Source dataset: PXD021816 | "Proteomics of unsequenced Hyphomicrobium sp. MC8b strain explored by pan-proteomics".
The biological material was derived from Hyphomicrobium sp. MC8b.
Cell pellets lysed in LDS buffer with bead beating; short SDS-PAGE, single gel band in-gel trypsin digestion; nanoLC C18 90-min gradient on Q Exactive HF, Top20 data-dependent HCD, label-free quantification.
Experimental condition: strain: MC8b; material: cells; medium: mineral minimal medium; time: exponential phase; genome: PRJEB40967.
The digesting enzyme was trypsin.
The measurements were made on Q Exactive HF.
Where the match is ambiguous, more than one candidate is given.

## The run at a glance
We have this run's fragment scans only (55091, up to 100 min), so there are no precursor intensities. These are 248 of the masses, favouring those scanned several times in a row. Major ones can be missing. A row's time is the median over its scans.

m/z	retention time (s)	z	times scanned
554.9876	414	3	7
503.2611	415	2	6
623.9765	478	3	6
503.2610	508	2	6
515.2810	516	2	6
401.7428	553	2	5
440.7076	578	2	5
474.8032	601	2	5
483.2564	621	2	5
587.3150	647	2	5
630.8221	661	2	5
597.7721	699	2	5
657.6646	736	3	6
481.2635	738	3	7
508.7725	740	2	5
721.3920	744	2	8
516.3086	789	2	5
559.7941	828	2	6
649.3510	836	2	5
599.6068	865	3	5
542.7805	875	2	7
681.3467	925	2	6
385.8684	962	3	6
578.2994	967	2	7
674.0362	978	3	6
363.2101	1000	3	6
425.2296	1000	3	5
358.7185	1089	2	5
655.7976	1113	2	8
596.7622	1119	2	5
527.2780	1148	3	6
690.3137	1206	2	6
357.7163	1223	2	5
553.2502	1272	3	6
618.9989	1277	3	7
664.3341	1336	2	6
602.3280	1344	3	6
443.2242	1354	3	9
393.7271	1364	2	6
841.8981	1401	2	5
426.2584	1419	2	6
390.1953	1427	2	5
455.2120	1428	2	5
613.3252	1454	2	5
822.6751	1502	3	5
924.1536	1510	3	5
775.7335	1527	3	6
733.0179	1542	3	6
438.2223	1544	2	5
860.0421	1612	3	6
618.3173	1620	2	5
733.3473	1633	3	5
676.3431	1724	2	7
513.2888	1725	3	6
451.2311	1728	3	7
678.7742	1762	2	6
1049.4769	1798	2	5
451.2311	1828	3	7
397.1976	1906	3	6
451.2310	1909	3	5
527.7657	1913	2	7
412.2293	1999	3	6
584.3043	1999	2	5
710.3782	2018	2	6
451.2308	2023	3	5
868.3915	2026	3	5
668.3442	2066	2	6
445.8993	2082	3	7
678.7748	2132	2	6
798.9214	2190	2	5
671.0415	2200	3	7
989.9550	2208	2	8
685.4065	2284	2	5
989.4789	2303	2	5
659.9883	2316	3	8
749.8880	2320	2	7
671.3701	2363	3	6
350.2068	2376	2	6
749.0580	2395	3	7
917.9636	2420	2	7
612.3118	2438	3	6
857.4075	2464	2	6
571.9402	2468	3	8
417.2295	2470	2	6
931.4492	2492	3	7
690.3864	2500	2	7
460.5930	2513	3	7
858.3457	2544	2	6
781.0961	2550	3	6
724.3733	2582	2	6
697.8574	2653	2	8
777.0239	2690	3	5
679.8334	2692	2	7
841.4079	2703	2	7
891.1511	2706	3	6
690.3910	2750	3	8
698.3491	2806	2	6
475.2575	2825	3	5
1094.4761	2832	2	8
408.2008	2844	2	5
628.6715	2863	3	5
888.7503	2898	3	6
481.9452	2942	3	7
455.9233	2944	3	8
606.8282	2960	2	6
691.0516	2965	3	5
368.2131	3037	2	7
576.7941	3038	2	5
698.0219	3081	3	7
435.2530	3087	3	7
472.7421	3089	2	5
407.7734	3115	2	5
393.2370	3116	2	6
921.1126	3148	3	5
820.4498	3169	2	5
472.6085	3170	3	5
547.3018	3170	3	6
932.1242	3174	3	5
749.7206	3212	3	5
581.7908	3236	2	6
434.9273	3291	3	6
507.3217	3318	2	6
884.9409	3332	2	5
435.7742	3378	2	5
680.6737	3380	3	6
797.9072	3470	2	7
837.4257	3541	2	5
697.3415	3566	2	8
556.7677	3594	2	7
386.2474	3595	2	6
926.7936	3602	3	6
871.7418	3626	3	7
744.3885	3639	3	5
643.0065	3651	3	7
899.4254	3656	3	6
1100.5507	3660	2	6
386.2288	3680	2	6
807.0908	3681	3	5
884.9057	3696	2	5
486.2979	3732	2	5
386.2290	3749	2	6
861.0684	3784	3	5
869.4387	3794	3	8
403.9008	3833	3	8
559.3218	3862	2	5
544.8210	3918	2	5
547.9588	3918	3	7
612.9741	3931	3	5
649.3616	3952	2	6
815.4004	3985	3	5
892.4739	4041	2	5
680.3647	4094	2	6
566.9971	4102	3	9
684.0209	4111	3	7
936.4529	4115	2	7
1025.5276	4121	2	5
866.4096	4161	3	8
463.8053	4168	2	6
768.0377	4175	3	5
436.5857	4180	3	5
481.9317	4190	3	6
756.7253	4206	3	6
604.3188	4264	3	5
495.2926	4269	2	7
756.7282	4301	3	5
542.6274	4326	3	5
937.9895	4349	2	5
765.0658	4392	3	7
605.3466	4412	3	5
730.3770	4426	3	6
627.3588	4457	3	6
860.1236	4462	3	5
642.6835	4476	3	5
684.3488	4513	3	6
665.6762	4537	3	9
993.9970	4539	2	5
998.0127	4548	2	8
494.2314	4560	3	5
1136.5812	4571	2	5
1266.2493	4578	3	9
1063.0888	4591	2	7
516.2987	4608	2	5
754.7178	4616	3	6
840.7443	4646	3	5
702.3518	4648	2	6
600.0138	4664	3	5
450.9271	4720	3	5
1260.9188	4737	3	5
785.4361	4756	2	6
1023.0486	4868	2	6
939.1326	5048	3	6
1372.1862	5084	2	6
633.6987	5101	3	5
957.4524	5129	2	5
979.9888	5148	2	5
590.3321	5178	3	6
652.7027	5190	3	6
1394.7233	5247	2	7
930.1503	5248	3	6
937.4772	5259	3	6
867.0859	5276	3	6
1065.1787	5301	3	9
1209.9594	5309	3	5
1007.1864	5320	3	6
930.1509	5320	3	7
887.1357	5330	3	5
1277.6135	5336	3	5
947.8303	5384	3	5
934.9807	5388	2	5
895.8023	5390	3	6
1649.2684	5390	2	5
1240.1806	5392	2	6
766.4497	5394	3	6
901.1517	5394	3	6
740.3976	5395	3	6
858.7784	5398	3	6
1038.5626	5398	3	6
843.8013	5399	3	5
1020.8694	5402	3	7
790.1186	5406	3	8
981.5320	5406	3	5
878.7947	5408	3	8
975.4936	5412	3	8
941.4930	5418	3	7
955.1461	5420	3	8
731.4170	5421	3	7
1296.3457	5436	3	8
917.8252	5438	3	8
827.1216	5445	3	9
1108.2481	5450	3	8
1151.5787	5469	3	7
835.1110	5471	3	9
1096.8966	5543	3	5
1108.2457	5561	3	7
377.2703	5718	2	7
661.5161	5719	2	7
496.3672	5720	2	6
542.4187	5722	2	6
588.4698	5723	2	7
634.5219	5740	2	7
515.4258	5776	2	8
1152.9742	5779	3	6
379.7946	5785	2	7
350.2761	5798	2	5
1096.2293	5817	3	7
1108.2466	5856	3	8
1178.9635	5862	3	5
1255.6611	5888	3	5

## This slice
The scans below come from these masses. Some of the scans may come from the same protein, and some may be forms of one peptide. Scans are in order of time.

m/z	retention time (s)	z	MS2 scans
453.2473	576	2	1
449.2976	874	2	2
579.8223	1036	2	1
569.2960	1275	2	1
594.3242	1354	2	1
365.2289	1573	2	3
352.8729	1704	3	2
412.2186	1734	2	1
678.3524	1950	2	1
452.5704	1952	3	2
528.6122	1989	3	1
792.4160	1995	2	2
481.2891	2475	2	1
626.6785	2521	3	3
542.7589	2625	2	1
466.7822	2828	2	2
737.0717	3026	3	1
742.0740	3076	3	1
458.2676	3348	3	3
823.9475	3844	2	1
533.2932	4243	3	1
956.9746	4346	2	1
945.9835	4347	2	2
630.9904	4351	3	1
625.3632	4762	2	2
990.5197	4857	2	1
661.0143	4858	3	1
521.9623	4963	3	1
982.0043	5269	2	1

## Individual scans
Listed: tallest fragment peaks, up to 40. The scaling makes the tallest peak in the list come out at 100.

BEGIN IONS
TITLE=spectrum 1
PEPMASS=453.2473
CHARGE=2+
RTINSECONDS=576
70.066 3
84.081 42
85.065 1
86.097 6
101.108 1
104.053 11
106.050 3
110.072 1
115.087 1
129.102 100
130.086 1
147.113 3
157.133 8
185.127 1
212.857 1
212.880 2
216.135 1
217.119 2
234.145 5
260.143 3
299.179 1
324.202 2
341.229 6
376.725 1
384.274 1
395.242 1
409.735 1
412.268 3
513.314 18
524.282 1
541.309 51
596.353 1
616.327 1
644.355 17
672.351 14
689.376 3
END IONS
Annotation: imm(K-17) (84.081), imm(L/I) (86.097), imm(K) (101.108), imm(M) (104.053), y1 (106.050), a2 (157.133), b2 (185.127), y2-18 (216.135), y2-17 (217.119), y2 (234.145), b3-17 (324.202), b3 (341.229), a4 (384.274), b4-17 (395.242), b4 (412.268), a5 (513.314), b5-17 (524.282), b5 (541.309), a6 (644.355), b6 (672.351)
Rank 1: AIRAEMKS, probability 99%

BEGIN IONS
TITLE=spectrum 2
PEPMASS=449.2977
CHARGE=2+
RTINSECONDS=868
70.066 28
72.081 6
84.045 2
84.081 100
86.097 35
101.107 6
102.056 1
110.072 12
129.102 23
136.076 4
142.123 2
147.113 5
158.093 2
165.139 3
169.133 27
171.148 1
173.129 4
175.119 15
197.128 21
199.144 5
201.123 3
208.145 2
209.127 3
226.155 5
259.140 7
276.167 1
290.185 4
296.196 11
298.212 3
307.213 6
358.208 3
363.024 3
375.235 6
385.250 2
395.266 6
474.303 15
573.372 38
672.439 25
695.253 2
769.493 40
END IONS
Annotation: imm(P) (70.066), imm(V) (72.081), imm(K-17) (84.081), a1 (101.107), y1-17 (158.093), int PV-28 (169.133), int VV-28 (171.148), int VT-28 (173.129), y1 (175.119), int PV (197.128), int VV (199.144), int VT (201.123), b2-18 (208.145), b2-17 (209.127), b2 (226.155), y2-17 (259.140), y2 (276.167), int PVV (296.196), int VVV (298.212), b3-18 (307.213), y3-17 (358.208), y3 (375.235), y7^2 (385.250), int PVVV (395.266), y4 (474.303), y5 (573.372), y6 (672.439), y7 (769.493)
Rank 1: KPVVVVTR, probability 99%

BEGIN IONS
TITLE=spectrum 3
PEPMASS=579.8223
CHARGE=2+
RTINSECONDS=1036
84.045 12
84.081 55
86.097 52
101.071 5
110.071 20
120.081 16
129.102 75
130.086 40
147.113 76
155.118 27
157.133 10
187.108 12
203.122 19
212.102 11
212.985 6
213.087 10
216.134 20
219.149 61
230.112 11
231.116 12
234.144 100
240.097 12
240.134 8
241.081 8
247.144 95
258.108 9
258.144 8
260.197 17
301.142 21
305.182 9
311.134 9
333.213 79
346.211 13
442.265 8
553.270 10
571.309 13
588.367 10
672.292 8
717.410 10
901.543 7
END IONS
Annotation: imm(E-18) (84.045), imm(K-17) (84.081), imm(L/I) (86.097), a1 (101.071), y1-18 (129.102), y1-17 (130.086), y1 (147.113), a2 (230.112), b2-18 (240.097), b2-17 (241.081), b2 (258.108), y2 (260.197), b3-18 (311.134), y4-18 (442.265), b5-18 (553.270), p-17^2 (571.309), y5 (588.367), y6 (717.410), y8 (901.543)
Rank 1: QEALEKE[Methyl]GIK, probability 80%; else QEALEK[Methyl]EGIK, probability 5%
The fragments leave the site open.

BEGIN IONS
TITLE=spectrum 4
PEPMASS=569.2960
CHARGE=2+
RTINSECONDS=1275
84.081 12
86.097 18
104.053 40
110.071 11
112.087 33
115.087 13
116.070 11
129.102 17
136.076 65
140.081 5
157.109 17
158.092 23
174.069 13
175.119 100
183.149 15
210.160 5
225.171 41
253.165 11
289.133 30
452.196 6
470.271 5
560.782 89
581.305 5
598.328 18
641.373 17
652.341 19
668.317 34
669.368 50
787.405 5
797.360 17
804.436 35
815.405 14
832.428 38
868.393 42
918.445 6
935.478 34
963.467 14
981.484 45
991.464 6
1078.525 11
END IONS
Annotation: imm(L/I) (86.097), imm(M) (104.053), imm(R-17) (112.087), imm(Y) (136.076), y1-18 (157.109), y1-17 (158.092), y1 (175.119), b2-17 (253.165), y2-17 (289.133), y3-17 (452.196), b4 (470.271), p-17^2 (560.782), b6-17 (581.305), b6 (598.328), a7 (641.373), b7-17 (652.341), y6 (668.317), b7 (669.368), y7 (797.360), a8 (804.436), b8-17 (815.405), b8 (832.428), y8 (868.393), a9 (935.478), b9 (963.467), y9 (981.484)
Rank 1: RLAEGAAYMR, probability 99%

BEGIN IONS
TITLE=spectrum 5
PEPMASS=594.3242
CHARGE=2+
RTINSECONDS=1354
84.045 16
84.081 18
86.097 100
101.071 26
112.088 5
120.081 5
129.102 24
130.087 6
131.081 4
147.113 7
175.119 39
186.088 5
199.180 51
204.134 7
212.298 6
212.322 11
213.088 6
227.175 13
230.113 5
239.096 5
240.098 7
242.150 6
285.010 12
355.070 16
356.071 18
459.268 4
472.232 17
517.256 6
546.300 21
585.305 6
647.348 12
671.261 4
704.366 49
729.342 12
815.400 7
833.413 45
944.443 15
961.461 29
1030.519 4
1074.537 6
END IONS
Annotation: imm(E-18) (84.045), imm(L/I) (86.097), imm(Q) (101.071), imm(R-17) (112.088), y1 (175.119), int NA (186.088), a2 (199.180), b2 (227.175), int LQ (242.150), y4 (459.268), y9-18^2 (472.232), y5 (546.300), y6 (647.348), y7 (704.366), y8-18 (815.400), y8 (833.413), y9-17 (944.443)
Rank 1: ILQEGTSNAVR, probability 99%

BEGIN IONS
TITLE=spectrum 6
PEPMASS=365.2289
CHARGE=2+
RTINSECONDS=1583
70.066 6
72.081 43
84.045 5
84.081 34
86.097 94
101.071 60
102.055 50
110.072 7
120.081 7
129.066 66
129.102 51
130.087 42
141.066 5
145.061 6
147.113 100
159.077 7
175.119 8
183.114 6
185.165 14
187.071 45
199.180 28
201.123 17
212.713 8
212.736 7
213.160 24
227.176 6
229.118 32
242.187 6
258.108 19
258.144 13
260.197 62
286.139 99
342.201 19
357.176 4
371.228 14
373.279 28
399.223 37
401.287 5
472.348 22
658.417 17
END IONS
Annotation: imm(V) (72.081), imm(E-18) (84.045), imm(K-17) (84.081), imm(L/I) (86.097), a2 (101.071), imm(E) (102.055), b2 (129.066), y1-18 (129.102), y1-17 (130.087), y1 (147.113), int GE-28 (159.077), int VL-28 (185.165), int GE (187.071), int LI-28 (199.180), int EV-28 (201.123), int VL (213.160), int LI (227.176), int EV (229.118), y2-18 (242.187), b3 (258.108), y2 (260.197), int GEV (286.139), int EVL (342.201), b4 (357.176), y3 (373.279), int GEVL (399.223), y4 (472.348), y6 (658.417)
Rank 1: AGEVLIK, probability 99%

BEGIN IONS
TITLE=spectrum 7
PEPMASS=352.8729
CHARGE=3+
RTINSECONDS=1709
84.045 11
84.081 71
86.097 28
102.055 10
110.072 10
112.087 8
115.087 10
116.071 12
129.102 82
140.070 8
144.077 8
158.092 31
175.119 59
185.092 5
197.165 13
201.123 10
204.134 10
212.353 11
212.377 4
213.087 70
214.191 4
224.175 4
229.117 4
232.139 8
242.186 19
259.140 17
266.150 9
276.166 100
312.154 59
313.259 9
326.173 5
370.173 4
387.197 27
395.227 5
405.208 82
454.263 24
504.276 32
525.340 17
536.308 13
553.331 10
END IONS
Annotation: imm(E-18) (84.045), imm(K-17) (84.081), imm(L/I) (86.097), imm(E) (102.055), imm(R-17) (112.087), y1-17 (158.092), y1 (175.119), int PD-28 (185.092), int VE-28 (201.123), int PD (213.087), a2 (214.191), b2-18 (224.175), int VE (229.117), b2 (242.186), y2-17 (259.140), y2 (276.166), int PDV (312.154), int LPD (326.173), y3-18 (387.197), y3 (405.208), b4 (454.263), y4 (504.276), a5 (525.340), b5-17 (536.308), b5 (553.331)
Rank 1: KLPDVVETR, probability 99%

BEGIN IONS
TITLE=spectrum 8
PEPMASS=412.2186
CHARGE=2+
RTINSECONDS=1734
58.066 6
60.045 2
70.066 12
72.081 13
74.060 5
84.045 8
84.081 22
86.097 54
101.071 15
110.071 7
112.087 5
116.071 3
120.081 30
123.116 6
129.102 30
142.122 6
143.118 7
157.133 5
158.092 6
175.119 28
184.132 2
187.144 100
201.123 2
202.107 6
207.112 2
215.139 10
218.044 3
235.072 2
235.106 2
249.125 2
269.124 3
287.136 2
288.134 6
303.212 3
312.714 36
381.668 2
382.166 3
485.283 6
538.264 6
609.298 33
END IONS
Annotation: imm(S) (60.045), a1 (74.060), imm(E-18) (84.045), imm(L/I) (86.097), imm(R-17) (112.087), imm(F) (120.081), y1-17 (158.092), y1 (175.119), a2 (187.144), int SF-28 (207.112), b2 (215.139), int SF (235.106), y2-17 (287.136), y4 (538.264), y5 (609.298)
Rank 1: TLASFER, probability 85%

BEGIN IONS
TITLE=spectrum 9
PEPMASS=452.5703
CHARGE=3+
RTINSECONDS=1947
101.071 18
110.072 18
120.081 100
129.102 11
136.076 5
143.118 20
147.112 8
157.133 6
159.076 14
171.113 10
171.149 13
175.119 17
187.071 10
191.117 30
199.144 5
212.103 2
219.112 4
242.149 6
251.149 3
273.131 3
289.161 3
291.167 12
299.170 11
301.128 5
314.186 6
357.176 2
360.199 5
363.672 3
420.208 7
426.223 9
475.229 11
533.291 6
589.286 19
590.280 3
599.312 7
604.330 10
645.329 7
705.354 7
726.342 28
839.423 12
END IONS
Annotation: imm(Q) (101.071), imm(H) (110.072), imm(F) (120.081), imm(Y) (136.076), int GL-28 (143.118), int GL (171.113), y1 (175.119), a2 (191.117), b2 (219.112), int LQ (242.149), int IH (251.149), int HY-28 (273.131), y2 (289.161), int GLQ (299.170), int HY (301.128), y5^2 (363.672), y3 (426.223), y4 (589.286), y5 (726.342), y6 (839.423)
Rank 1: AFGLQIHYHNR, probability 99%

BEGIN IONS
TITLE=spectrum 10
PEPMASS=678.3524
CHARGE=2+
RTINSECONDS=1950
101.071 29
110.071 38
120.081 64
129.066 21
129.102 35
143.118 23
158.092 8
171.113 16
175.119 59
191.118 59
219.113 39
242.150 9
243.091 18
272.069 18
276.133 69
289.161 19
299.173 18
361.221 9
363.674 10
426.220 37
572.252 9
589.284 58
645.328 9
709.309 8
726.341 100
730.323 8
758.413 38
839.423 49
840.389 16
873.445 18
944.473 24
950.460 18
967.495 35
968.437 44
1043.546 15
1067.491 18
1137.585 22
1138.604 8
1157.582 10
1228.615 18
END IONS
Same neutral mass as scan 9, at another charge and at about the same time. Recurring here: that scan's b2, y1, y2, y3, y4, y5, y5^2 and y6.
Annotation: imm(Q) (101.071), imm(H) (110.071), imm(F) (120.081), int GL-28 (143.118), y1-17 (158.092), int GL (171.113), y1 (175.119), a2 (191.118), b2 (219.113), int LQ (242.150), b3 (276.133), y2 (289.161), int GLQ (299.173), y5^2 (363.674), y3 (426.220), y4-17 (572.252), y4 (589.284), y5-17 (709.309), y5 (726.341), y6 (839.423), y7-17 (950.460), y9 (1137.585)
Rank 1: AFGLQIHYHNR, probability 99%

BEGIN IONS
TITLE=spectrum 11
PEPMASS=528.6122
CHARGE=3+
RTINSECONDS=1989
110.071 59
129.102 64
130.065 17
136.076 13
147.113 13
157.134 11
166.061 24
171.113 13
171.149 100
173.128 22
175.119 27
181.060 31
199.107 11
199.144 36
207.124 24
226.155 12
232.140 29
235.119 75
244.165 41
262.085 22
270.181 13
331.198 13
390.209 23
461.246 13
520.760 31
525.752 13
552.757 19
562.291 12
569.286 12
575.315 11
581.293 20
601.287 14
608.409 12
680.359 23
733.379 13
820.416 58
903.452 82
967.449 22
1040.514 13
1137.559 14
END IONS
Annotation: imm(H) (110.071), a2 (171.149), y1 (175.119), b2 (199.144), y2 (232.140), b3 (270.181), y10-64^2 (520.760), y10^2 (552.757), y11-64^2 (569.286), y5 (575.315), y11^2 (601.287), y7 (733.379), y8 (820.416), y9-64 (903.452), y9 (967.449), y10-64 (1040.514), y11-64 (1137.559)
Rank 1: VVALPHM[Oxidation]SSATIEGR, probability 99%
Likely interfering peptide: LGLKPVPEADTAGSAR, 3+, precursor 527.96. Ions: b2 (171.113), y4 (390.209), y5 (461.246), y6 (562.291), b6 (608.409)

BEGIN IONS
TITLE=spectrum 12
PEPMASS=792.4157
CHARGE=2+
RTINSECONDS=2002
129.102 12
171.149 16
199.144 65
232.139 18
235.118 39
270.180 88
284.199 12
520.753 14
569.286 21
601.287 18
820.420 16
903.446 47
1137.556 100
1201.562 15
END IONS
The same neutral mass as scan 11, in a different charge state and at about the same time. Shared peaks include scan 11's b2, b3, y2, y8 and y11^2.
Annotation: a2 (171.149), b2 (199.144), y2 (232.139), int PH (235.118), b3 (270.180), y11-64^2 (569.286), y11^2 (601.287), y8 (820.420), y9-64 (903.446), y11-64 (1137.556), y11 (1201.562)
Rank 1: VVALPHM[Oxidation]SSATIEGR, probability 90%

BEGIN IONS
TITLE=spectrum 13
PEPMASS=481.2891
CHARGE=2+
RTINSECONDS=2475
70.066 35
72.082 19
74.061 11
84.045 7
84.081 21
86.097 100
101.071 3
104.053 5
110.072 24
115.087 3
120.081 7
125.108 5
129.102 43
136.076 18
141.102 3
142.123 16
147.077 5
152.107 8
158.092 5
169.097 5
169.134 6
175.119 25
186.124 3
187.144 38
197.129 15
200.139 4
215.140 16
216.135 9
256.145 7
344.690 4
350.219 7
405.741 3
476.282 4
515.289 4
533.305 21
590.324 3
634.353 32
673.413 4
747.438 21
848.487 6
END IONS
Annotation: imm(T) (74.061), imm(L/I) (86.097), y1-17 (158.092), y1 (175.119), a2 (187.144), b2-18 (197.129), b2 (215.140), y4 (476.282), y5 (533.305), y6 (634.353), y7 (747.438), y8 (848.487)
Rank 1: LTLTGSTLR, probability 50%; else LTITGSTLR, probability 50%
Mass alone cannot separate the I and L versions.

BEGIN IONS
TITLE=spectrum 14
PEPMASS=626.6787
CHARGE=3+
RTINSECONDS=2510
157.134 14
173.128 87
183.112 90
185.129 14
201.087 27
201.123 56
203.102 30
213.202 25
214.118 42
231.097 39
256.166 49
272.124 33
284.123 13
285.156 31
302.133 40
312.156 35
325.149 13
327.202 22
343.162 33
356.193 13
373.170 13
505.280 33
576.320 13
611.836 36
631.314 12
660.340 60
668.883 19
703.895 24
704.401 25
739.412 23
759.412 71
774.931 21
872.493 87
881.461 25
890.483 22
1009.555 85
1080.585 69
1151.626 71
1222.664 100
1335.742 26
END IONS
Annotation: no ion series assigned
Rank 1: unassigned

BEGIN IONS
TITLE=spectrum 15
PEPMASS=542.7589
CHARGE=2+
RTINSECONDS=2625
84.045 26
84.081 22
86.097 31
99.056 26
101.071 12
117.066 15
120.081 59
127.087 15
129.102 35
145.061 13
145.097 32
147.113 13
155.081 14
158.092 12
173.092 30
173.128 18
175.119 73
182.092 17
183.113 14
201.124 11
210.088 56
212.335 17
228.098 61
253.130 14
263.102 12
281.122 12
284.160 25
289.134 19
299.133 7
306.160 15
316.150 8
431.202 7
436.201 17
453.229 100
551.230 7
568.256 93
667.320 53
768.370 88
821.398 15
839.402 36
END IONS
Annotation: a2 (117.066), imm(F) (120.081), b2 (145.061), int TA-28 (145.097), int TA-18 (155.081), y1-17 (158.092), int TA (173.092), int TV-28 (173.128), y1 (175.119), int TV-18 (183.113), int TV (201.124), b3-18 (228.098), int DF (263.102), y2-17 (289.134), b4-18 (299.133), y2 (306.160), int TVD (316.150), y3-17 (436.201), y3 (453.229), y4-17 (551.230), y4 (568.256), y5 (667.320), y6 (768.370), y7-18 (821.398), y7 (839.402)
Rank 1: GSTATVDFMR, probability 99%

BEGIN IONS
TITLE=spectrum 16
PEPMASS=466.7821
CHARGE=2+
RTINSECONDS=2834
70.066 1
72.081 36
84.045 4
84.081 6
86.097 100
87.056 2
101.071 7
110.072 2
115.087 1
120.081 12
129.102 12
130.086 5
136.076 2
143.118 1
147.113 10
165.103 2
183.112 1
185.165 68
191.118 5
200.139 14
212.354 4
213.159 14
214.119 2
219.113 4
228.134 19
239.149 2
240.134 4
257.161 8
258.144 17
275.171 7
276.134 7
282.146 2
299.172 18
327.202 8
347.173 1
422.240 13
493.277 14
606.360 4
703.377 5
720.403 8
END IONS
Annotation: imm(V) (72.081), imm(Q-17) (84.045), imm(K-17) (84.081), imm(L/I) (86.097), imm(N) (87.056), imm(Q) (101.071), imm(F) (120.081), y1-18 (129.102), y1-17 (130.086), y1 (147.113), a2 (185.165), int AF-28 (191.118), int NI-28 (200.139), b2 (213.159), int VN (214.119), int AF (219.113), int NI (228.134), y2-18 (257.161), y2-17 (258.144), y2 (275.171), int FQ (276.134), int NIA (299.172), b3 (327.202), int AFQ (347.173), y3 (422.240), y4 (493.277), y5 (606.360), y6-17 (703.377), y6 (720.403)
Rank 1: LVNIAFQK, probability 99%

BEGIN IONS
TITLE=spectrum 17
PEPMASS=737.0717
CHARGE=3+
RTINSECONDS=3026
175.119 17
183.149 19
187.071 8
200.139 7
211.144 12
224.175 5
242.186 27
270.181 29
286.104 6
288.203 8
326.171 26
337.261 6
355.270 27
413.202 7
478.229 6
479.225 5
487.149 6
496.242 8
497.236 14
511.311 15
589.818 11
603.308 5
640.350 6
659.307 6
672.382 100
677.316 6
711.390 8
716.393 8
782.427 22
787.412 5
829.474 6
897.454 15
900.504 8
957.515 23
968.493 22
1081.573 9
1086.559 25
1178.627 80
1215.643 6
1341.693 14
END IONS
Annotation: y1 (175.119), b2-18 (224.175), b2 (242.186), int PID (326.171), b3-18 (337.261), b3 (355.270), int PIDS (413.202), y11^2 (589.818), y8 (897.454), y9 (968.493), y10 (1081.573), y11 (1178.627), y12 (1341.693)
Rank 1: IKIPIDSTYPLARASEAHAR, probability 90%

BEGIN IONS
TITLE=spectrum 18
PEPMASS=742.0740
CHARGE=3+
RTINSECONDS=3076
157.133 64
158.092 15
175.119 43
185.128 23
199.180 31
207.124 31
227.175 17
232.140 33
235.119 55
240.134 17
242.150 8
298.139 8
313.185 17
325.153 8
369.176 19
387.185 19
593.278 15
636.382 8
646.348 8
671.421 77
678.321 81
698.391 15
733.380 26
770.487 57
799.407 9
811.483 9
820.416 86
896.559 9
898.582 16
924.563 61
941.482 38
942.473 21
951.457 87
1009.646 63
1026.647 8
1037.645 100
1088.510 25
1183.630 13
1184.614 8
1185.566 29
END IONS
Annotation: y1-17 (158.092), y1 (175.119), a2 (199.180), b2 (227.175), y2 (232.140), y11^2 (593.278), y6 (646.348), y7 (733.380), y8 (820.416), y9 (951.457), y10 (1088.510), y11 (1185.566)
Rank 1: LLASDRVVALPHMSSATIEGR selected as M+1, probability 90%
Likely interfering peptide: ALDSLKPENDDQKVGINIVR, 3+, precursor 742.07. Ions: b2 (185.128), b4 (387.185), y6 (671.421), y7 (770.487), y8 (898.582)

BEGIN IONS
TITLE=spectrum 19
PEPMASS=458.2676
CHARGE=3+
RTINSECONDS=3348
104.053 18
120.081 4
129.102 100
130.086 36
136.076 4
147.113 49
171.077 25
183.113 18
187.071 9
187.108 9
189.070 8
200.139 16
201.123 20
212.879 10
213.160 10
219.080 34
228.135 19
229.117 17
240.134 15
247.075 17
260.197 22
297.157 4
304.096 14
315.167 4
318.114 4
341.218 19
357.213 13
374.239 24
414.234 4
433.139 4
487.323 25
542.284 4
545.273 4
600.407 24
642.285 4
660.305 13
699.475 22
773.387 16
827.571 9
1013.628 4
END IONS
Annotation: imm(M) (104.053), y1-18 (129.102), y1-17 (130.086), y1 (147.113), int GE (187.071), int MG (189.070), int IN-28 (200.139), a2 (201.123), int VI (213.160), int DM-28 (219.080), int IN (228.135), b2 (229.117), int DM (247.075), y2 (260.197), int GEK-18 (297.157), int DMG (304.096), int GEK (315.167), int MGE (318.114), int IIN (341.218), y3-17 (357.213), y3 (374.239), int GEKV (414.234), int DMGE (433.139), y4 (487.323), y5 (600.407), y6 (699.475), b7 (773.387), y7 (827.571), y9 (1013.628)
Rank 1: IDMGEKVIINIK, probability 99%

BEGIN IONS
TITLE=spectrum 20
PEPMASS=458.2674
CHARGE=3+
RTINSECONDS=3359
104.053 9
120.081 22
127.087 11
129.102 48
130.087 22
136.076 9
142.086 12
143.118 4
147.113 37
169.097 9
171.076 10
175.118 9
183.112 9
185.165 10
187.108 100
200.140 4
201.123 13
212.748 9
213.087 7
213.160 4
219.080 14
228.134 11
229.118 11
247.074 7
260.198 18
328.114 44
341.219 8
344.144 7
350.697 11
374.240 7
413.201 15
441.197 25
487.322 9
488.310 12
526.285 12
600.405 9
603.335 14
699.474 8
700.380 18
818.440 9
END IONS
Same precursor as scan 19 and at about the same time. The peaks in common include scan 19's b2, y1, y2, y3, y4, y5 and y6.
Annotation: imm(M) (104.053), y1-18 (129.102), y1-17 (130.087), y1 (147.113), a2 (201.123), b2 (229.118), y2 (260.198), int IIN (341.219), y3 (374.240), y4 (487.322), y5 (600.405), y6 (699.474)
Rank 1: IDMGEKVIINIK, probability 99%

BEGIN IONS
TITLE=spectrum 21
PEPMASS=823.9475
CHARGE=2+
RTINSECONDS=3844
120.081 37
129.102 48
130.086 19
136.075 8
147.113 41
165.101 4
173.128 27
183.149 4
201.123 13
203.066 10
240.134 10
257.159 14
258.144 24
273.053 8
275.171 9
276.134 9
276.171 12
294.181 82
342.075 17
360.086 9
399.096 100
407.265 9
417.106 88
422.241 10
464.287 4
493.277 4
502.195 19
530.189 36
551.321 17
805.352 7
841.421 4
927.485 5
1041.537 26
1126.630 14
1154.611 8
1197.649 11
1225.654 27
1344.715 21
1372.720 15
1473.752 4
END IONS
Annotation: no ion series assigned
Rank 1: unidentified

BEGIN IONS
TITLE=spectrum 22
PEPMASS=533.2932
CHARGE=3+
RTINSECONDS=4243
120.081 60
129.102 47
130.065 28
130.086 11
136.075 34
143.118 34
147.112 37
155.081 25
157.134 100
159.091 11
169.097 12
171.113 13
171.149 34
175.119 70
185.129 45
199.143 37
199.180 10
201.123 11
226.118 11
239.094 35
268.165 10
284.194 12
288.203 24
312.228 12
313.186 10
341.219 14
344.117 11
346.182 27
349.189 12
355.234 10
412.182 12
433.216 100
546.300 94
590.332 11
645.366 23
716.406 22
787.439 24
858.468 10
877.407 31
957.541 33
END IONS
Annotation: y1-18 (129.102), y1-17 (130.086), y1 (147.112), a2 (171.149), b2 (199.143), b3 (312.228), y3 (349.189), y5 (590.332), y8 (877.407)
Rank 1: VVIAAPGLGDDIQAMK, probability 90%

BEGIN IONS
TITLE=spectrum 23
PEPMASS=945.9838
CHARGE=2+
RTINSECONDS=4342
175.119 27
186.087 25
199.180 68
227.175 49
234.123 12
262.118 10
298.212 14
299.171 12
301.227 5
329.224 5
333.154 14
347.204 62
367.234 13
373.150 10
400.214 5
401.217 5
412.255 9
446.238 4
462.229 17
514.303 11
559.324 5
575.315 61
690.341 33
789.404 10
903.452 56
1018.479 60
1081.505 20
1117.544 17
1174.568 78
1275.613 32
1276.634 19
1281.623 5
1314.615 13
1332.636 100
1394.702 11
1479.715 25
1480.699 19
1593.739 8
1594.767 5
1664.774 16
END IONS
Annotation: y1 (175.119), int AN (186.087), a2 (199.180), b2 (227.175), int NF-28 (234.123), int NF (262.118), b3 (298.212), int IAN (299.171), int ANF (333.154), y3 (347.204), b4 (412.255), int IANF (446.238), y4 (462.229), b5 (559.324), y5 (575.315), y6 (690.341), y7 (789.404), y8 (903.452), y9 (1018.479), y10 (1117.544), y11 (1174.568), y12 (1275.613), y13-18 (1314.615), y13 (1332.636), y14 (1479.715), y15 (1593.739), y16 (1664.774)
Rank 1: LIANFGTGVDNVDLDTAR, probability 99%

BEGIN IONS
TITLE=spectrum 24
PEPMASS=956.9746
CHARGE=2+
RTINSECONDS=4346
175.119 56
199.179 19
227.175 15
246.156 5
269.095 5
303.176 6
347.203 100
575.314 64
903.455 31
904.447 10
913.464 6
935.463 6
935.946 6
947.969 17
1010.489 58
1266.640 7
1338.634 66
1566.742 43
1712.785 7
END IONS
Annotation: y1 (175.119), a2 (199.179), b2 (227.175), y2 (246.156), y3 (347.203), y5 (575.314), y8 (903.455), p-18^2 (947.969), b10 (1010.489), b13 (1338.634), b15 (1566.742)
Rank 1: LIANFGTGVDNVDLDTAR and a sodium ion in place of a proton (+21.982 Da), position not fixed by the fragments, probability 40%

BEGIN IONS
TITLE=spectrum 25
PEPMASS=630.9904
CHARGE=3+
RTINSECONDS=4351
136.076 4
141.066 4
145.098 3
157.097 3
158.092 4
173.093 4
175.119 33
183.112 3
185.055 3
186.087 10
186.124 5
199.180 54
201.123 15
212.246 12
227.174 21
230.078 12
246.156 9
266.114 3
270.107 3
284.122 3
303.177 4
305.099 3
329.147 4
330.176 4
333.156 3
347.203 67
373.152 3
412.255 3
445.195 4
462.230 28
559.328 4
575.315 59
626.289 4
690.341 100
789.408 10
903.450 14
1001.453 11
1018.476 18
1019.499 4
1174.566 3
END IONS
The same neutral mass as scan 23, at another charge and at about the same time. The peaks in common include that scan's y3, y4, y5, y6, y7, y8, y9 and y11.
Annotation: int TA-28 (145.098), int GV (157.097), y1-17 (158.092), int TA (173.093), y1 (175.119), int AN (186.087), a2 (199.180), b2 (227.174), int DN (230.078), y2 (246.156), int VDN (329.147), y3-17 (330.176), int ANF (333.156), y3 (347.203), b4 (412.255), int DLDT (445.195), y4 (462.230), b5 (559.328), y5 (575.315), y6 (690.341), y7 (789.408), y8 (903.450), y9-17 (1001.453), y9 (1018.476), y11 (1174.566)
Rank 1: LIANFGTGVDNVDLDTAR, probability 99%

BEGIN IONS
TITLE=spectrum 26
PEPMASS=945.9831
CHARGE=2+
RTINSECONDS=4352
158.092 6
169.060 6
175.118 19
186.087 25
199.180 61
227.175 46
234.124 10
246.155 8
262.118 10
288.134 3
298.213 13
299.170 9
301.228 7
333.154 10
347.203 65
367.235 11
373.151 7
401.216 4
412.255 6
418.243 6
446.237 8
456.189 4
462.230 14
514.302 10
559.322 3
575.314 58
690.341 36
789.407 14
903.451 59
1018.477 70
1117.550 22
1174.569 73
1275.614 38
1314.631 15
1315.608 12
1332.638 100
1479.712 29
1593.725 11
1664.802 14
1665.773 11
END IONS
Same precursor as scan 23 and at about the same time. Recurring here: scan 23's y7, y8, y9, y10, y11, y12, y13 and y14.
Annotation: y1-17 (158.092), y1 (175.118), int AN (186.087), a2 (199.180), b2 (227.175), int NF-28 (234.124), y2 (246.155), int NF (262.118), b3 (298.213), int IAN (299.170), int ANF (333.154), y3 (347.203), b4 (412.255), int IANF (446.237), y4 (462.230), b5 (559.322), y5 (575.314), y6 (690.341), y7 (789.407), y8 (903.451), y9 (1018.477), y10 (1117.550), y11 (1174.569), y12 (1275.614), y13-18 (1314.631), y13-17 (1315.608), y13 (1332.638), y14 (1479.712)
Rank 1: LIANFGTGVDNVDLDTAR, probability 99%

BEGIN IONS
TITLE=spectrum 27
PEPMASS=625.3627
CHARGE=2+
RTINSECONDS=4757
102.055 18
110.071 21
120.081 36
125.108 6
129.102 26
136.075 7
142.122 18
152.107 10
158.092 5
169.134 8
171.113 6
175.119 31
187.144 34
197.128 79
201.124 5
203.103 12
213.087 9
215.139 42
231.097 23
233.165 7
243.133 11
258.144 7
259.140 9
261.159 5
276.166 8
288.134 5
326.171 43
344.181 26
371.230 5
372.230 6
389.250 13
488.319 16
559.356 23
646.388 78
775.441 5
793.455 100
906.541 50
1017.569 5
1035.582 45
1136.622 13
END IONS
Annotation: imm(E) (102.055), imm(F) (120.081), y1-17 (158.092), int AV (171.113), y1 (175.119), a2 (187.144), b2-18 (197.128), int TE-28 (203.103), int TE-18 (213.087), b2 (215.139), int TE (231.097), int LF-28 (233.165), int EL (243.133), int SAV (258.144), y2-17 (259.140), int LF (261.159), y2 (276.166), b3-18 (326.171), b3 (344.181), int SAVL (371.230), y3 (389.250), y4 (488.319), y5 (559.356), y6 (646.388), y7-18 (775.441), y7 (793.455), y8 (906.541), y9-18 (1017.569), y9 (1035.582), y10 (1136.622)
Rank 1: LTELFSAVLTR, probability 99%

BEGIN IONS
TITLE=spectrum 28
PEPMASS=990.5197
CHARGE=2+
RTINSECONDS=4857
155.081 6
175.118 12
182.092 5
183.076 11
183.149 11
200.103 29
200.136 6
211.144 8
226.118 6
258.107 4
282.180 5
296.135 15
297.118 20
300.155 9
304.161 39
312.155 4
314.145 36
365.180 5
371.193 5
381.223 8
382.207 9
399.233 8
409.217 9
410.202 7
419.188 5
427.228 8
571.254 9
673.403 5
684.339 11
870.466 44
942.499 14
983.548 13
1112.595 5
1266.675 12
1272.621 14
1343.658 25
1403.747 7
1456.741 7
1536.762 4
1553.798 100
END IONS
Annotation: y1 (175.118), b2-18 (182.092), b2-17 (183.076), int IP-28 (183.149), b2 (200.103), int IP (211.144), int PQ (226.118), int PIA (282.180), b3-18 (296.135), b3-17 (297.118), y2 (304.161), b3 (314.145), a4 (399.233), b4-18 (409.217), b4-17 (410.202), y3 (419.188), b4 (427.228), int PIAC[Carbamidomethyl]E (571.254), int PIAC[Carbamidomethyl]EI (684.339), y7 (870.466), y8 (983.548), y9 (1112.595), y10 (1272.621), y11 (1343.658), y12 (1456.741), y13-17 (1536.762), y13 (1553.798)
Rank 1: QANIPIAC[Carbamidomethyl]EIPQLIDER, probability 99%

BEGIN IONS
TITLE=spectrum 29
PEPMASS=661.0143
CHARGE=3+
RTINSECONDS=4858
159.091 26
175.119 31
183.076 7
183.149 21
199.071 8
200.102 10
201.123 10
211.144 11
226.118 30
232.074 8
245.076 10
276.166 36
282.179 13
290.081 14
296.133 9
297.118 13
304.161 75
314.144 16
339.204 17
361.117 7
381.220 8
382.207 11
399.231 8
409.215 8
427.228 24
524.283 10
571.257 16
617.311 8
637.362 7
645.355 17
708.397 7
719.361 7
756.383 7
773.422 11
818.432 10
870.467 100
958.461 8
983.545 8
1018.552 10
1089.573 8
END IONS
Annotation: y1 (175.119), b2-17 (183.076), int IP-28 (183.149), b2 (200.102), int IP (211.144), int PQ (226.118), int AC[Carbamidomethyl] (232.074), int DE (245.076), int PIA (282.179), int C[Carbamidomethyl]E (290.081), b3-18 (296.133), b3-17 (297.118), y2 (304.161), b3 (314.144), int IPQ (339.204), int AC[Carbamidomethyl]E (361.117), a4 (399.231), b4-18 (409.215), b4 (427.228), b5 (524.283), int PIAC[Carbamidomethyl]E (571.257), b6 (637.362), y5 (645.355), b7 (708.397), y6-17 (756.383), y6 (773.422), y7 (870.467), y8 (983.545)
Rank 1: QANIPIAC[Carbamidomethyl]EIPQLIDER selected as M+1, probability 99%

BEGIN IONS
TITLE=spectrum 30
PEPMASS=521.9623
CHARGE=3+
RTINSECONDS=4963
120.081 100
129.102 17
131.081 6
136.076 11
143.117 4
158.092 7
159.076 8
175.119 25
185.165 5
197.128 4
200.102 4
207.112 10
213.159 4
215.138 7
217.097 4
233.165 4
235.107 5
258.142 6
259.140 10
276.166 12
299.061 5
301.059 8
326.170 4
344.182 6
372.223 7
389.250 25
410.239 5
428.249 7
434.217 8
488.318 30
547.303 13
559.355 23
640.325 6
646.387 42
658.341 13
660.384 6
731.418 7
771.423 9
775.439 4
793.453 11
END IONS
Compared with scan 27, this peptide measures about 314.15 Da heavier. Shared peaks include that scan's y1, y2, y3, y4, y5, y6 and y7. Moved by the same mass: that scan's b3 to 658.341 (b6 here).
Annotation: imm(F) (120.081), y1-17 (158.092), a2 (159.076), y1 (175.119), int VL-28 (185.165), int LT-18 (197.128), int FS-28 (207.112), int VL (213.159), int LT (215.138), int FS-18 (217.097), int FS (235.107), int SAV (258.142), y2-17 (259.140), y2 (276.166), int LTE-18 (326.170), int LTE (344.182), y3-17 (372.223), y3 (389.250), b4-18 (410.239), b4 (428.249), y4 (488.318), y5 (559.355), b6-18 (640.325), y6 (646.387), b6 (658.341), b7 (771.423), y7-18 (775.439), y7 (793.453)
Rank 1: DAKLTELFSAVLTR, probability 99%

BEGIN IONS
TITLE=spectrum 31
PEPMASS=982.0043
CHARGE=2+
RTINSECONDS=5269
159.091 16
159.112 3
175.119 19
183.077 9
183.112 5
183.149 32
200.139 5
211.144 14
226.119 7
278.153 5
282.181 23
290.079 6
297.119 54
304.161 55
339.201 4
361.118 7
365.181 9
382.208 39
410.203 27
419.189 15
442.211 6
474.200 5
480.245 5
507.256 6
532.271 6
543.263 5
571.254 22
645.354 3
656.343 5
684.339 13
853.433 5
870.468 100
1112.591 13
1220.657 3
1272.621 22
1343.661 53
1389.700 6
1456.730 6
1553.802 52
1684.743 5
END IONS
Compared with scan 28, the neutral mass is about 17.03 Da lighter. The peaks in common include that scan's y2, y3, y7, y9, y10, y11, y12 and y13. Moved by the same mass: scan 28's b2 to 183.077, b3 to 297.119, b4 to 410.203.
Annotation: y1 (175.119), b2 (183.077), int IP-28 (183.149), int IP (211.144), int PQ (226.119), int PIA (282.181), int C[Carbamidomethyl]E (290.079), b3 (297.119), y2 (304.161), int IPQ (339.201), int AC[Carbamidomethyl]E (361.118), a4 (382.208), b4 (410.203), y3 (419.189), int PIAC[Carbamidomethyl] (442.211), int IAC[Carbamidomethyl]E (474.200), b5 (507.256), y4 (532.271), int PIAC[Carbamidomethyl]E (571.254), y5 (645.354), int PIAC[Carbamidomethyl]EI (684.339), y7-17 (853.433), y7 (870.468), y9 (1112.591), y10 (1272.621), y11 (1343.661), y12 (1456.730), y13 (1553.802)
Rank 1: [Gln->pyro-Glu]-QANIPIAC[Carbamidomethyl]EIPQLIDER, probability 99%

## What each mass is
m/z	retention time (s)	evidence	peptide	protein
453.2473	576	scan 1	AIRAEMKS	Uncharacterized protein (A0A1I7NW40)
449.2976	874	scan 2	KPVVVVTR	Glyoxylate reductase (N0BHT9)
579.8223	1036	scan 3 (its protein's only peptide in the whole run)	QEALEKE[Methyl]GIK (site uncertain)	Carbonic anhydrase (A0A1I7NSS2) (rests on one peptide)
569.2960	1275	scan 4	RLAEGAAYMR	Glyoxylate reductase (N0BHT9)
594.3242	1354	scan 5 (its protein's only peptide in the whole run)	ILQEGTSNAVR	Two-component system, NarL family, sensor histidine kinase UhpB (A0A1I7ND91) (rests on one peptide)
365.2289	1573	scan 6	AGEVLIK	NADPH2:quinone reductase (A0A1I7MZA8)
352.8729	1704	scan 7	KLPDVVETR	Glyoxylate reductase (N0BHT9)
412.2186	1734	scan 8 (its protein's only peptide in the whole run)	TLASFER	proC (rests on one peptide)
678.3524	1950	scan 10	AFGLQIHYHNR	Glyoxylate reductase (N0BHT9)
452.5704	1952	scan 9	AFGLQIHYHNR	Glyoxylate reductase (N0BHT9)
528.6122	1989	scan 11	VVALPHM[Oxidation]SSATIEGR	Glyoxylate reductase (N0BHT9)
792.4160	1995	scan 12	VVALPHM[Oxidation]SSATIEGR	Glyoxylate reductase (N0BHT9)
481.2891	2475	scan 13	LTLTGSTLR (I or L uncertain)	NADPH2:quinone reductase (A0A1I7MZA8)
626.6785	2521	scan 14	no label	-
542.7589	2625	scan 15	GSTATVDFMR	a variant or close relative of NADPH2:quinone reductase (A0A1I7MZA8)
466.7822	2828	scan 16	LVNIAFQK	NADPH2:quinone reductase (A0A1I7MZA8)
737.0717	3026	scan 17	IKIPIDSTYPLARASEAHAR	NADPH2:quinone reductase (A0A1I7MZA8)
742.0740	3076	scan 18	LLASDRVVALPHMSSATIEGR selected as M+1	Glyoxylate reductase (N0BHT9)
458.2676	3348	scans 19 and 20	IDMGEKVIINIK	Glyoxylate reductase (N0BHT9)
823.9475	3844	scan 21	no label	-
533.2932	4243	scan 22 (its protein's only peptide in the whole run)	VVIAAPGLGDDIQAMK	LAO/AO transporter ATPase (N0BE07) (rests on one peptide)
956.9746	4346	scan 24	LIANFGTGVDNVDLDTAR + a sodium ion in place of a proton (+21.982 Da) (site open) (only a guess)	Glyoxylate reductase (N0BHT9), if the peptide is right
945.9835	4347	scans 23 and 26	LIANFGTGVDNVDLDTAR	Glyoxylate reductase (N0BHT9)
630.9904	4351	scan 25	LIANFGTGVDNVDLDTAR	Glyoxylate reductase (N0BHT9)
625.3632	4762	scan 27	LTELFSAVLTR	Uncharacterized protein (A0A1I7NW40)
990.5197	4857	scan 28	QANIPIAC[Carbamidomethyl]EIPQLIDER	Uncharacterized protein (A0A1I7NW40)
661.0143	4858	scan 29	QANIPIAC[Carbamidomethyl]EIPQLIDER selected as M+1	Uncharacterized protein (A0A1I7NW40)
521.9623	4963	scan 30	DAKLTELFSAVLTR	Uncharacterized protein (A0A1I7NW40)
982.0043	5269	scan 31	[Gln->pyro-Glu]-QANIPIAC[Carbamidomethyl]EIPQLIDER	Uncharacterized protein (A0A1I7NW40)

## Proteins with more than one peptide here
- Scans 1, 27, 28, 29, 30 and 31: 4 peptides of Uncharacterized protein (SAMN04488557_3897, A0A1I7NW40, Hyphomicrobium facile). These scans cover residues 110-123, 193-209 and 216-223 of its 223 residues.
- Scans 2, 4, 7, 9, 10, 11, 12, 18, 19, 20, 23, 25 and 26: 8 peptides of Glyoxylate reductase (HYPDE_41643, N0BHT9, Hyphomicrobium denitrificans). These scans cover residues 7-23, 76-93, 124-133, 175-185 and 283-315 of its 332 residues. Scan 24 may belong here too.
- Scans 6, 13, 15, 16 and 17: 5 peptides of NADPH2:quinone reductase (SAMN04488557_0835, A0A1I7MZA8, Hyphomicrobium facile) or of its close relatives.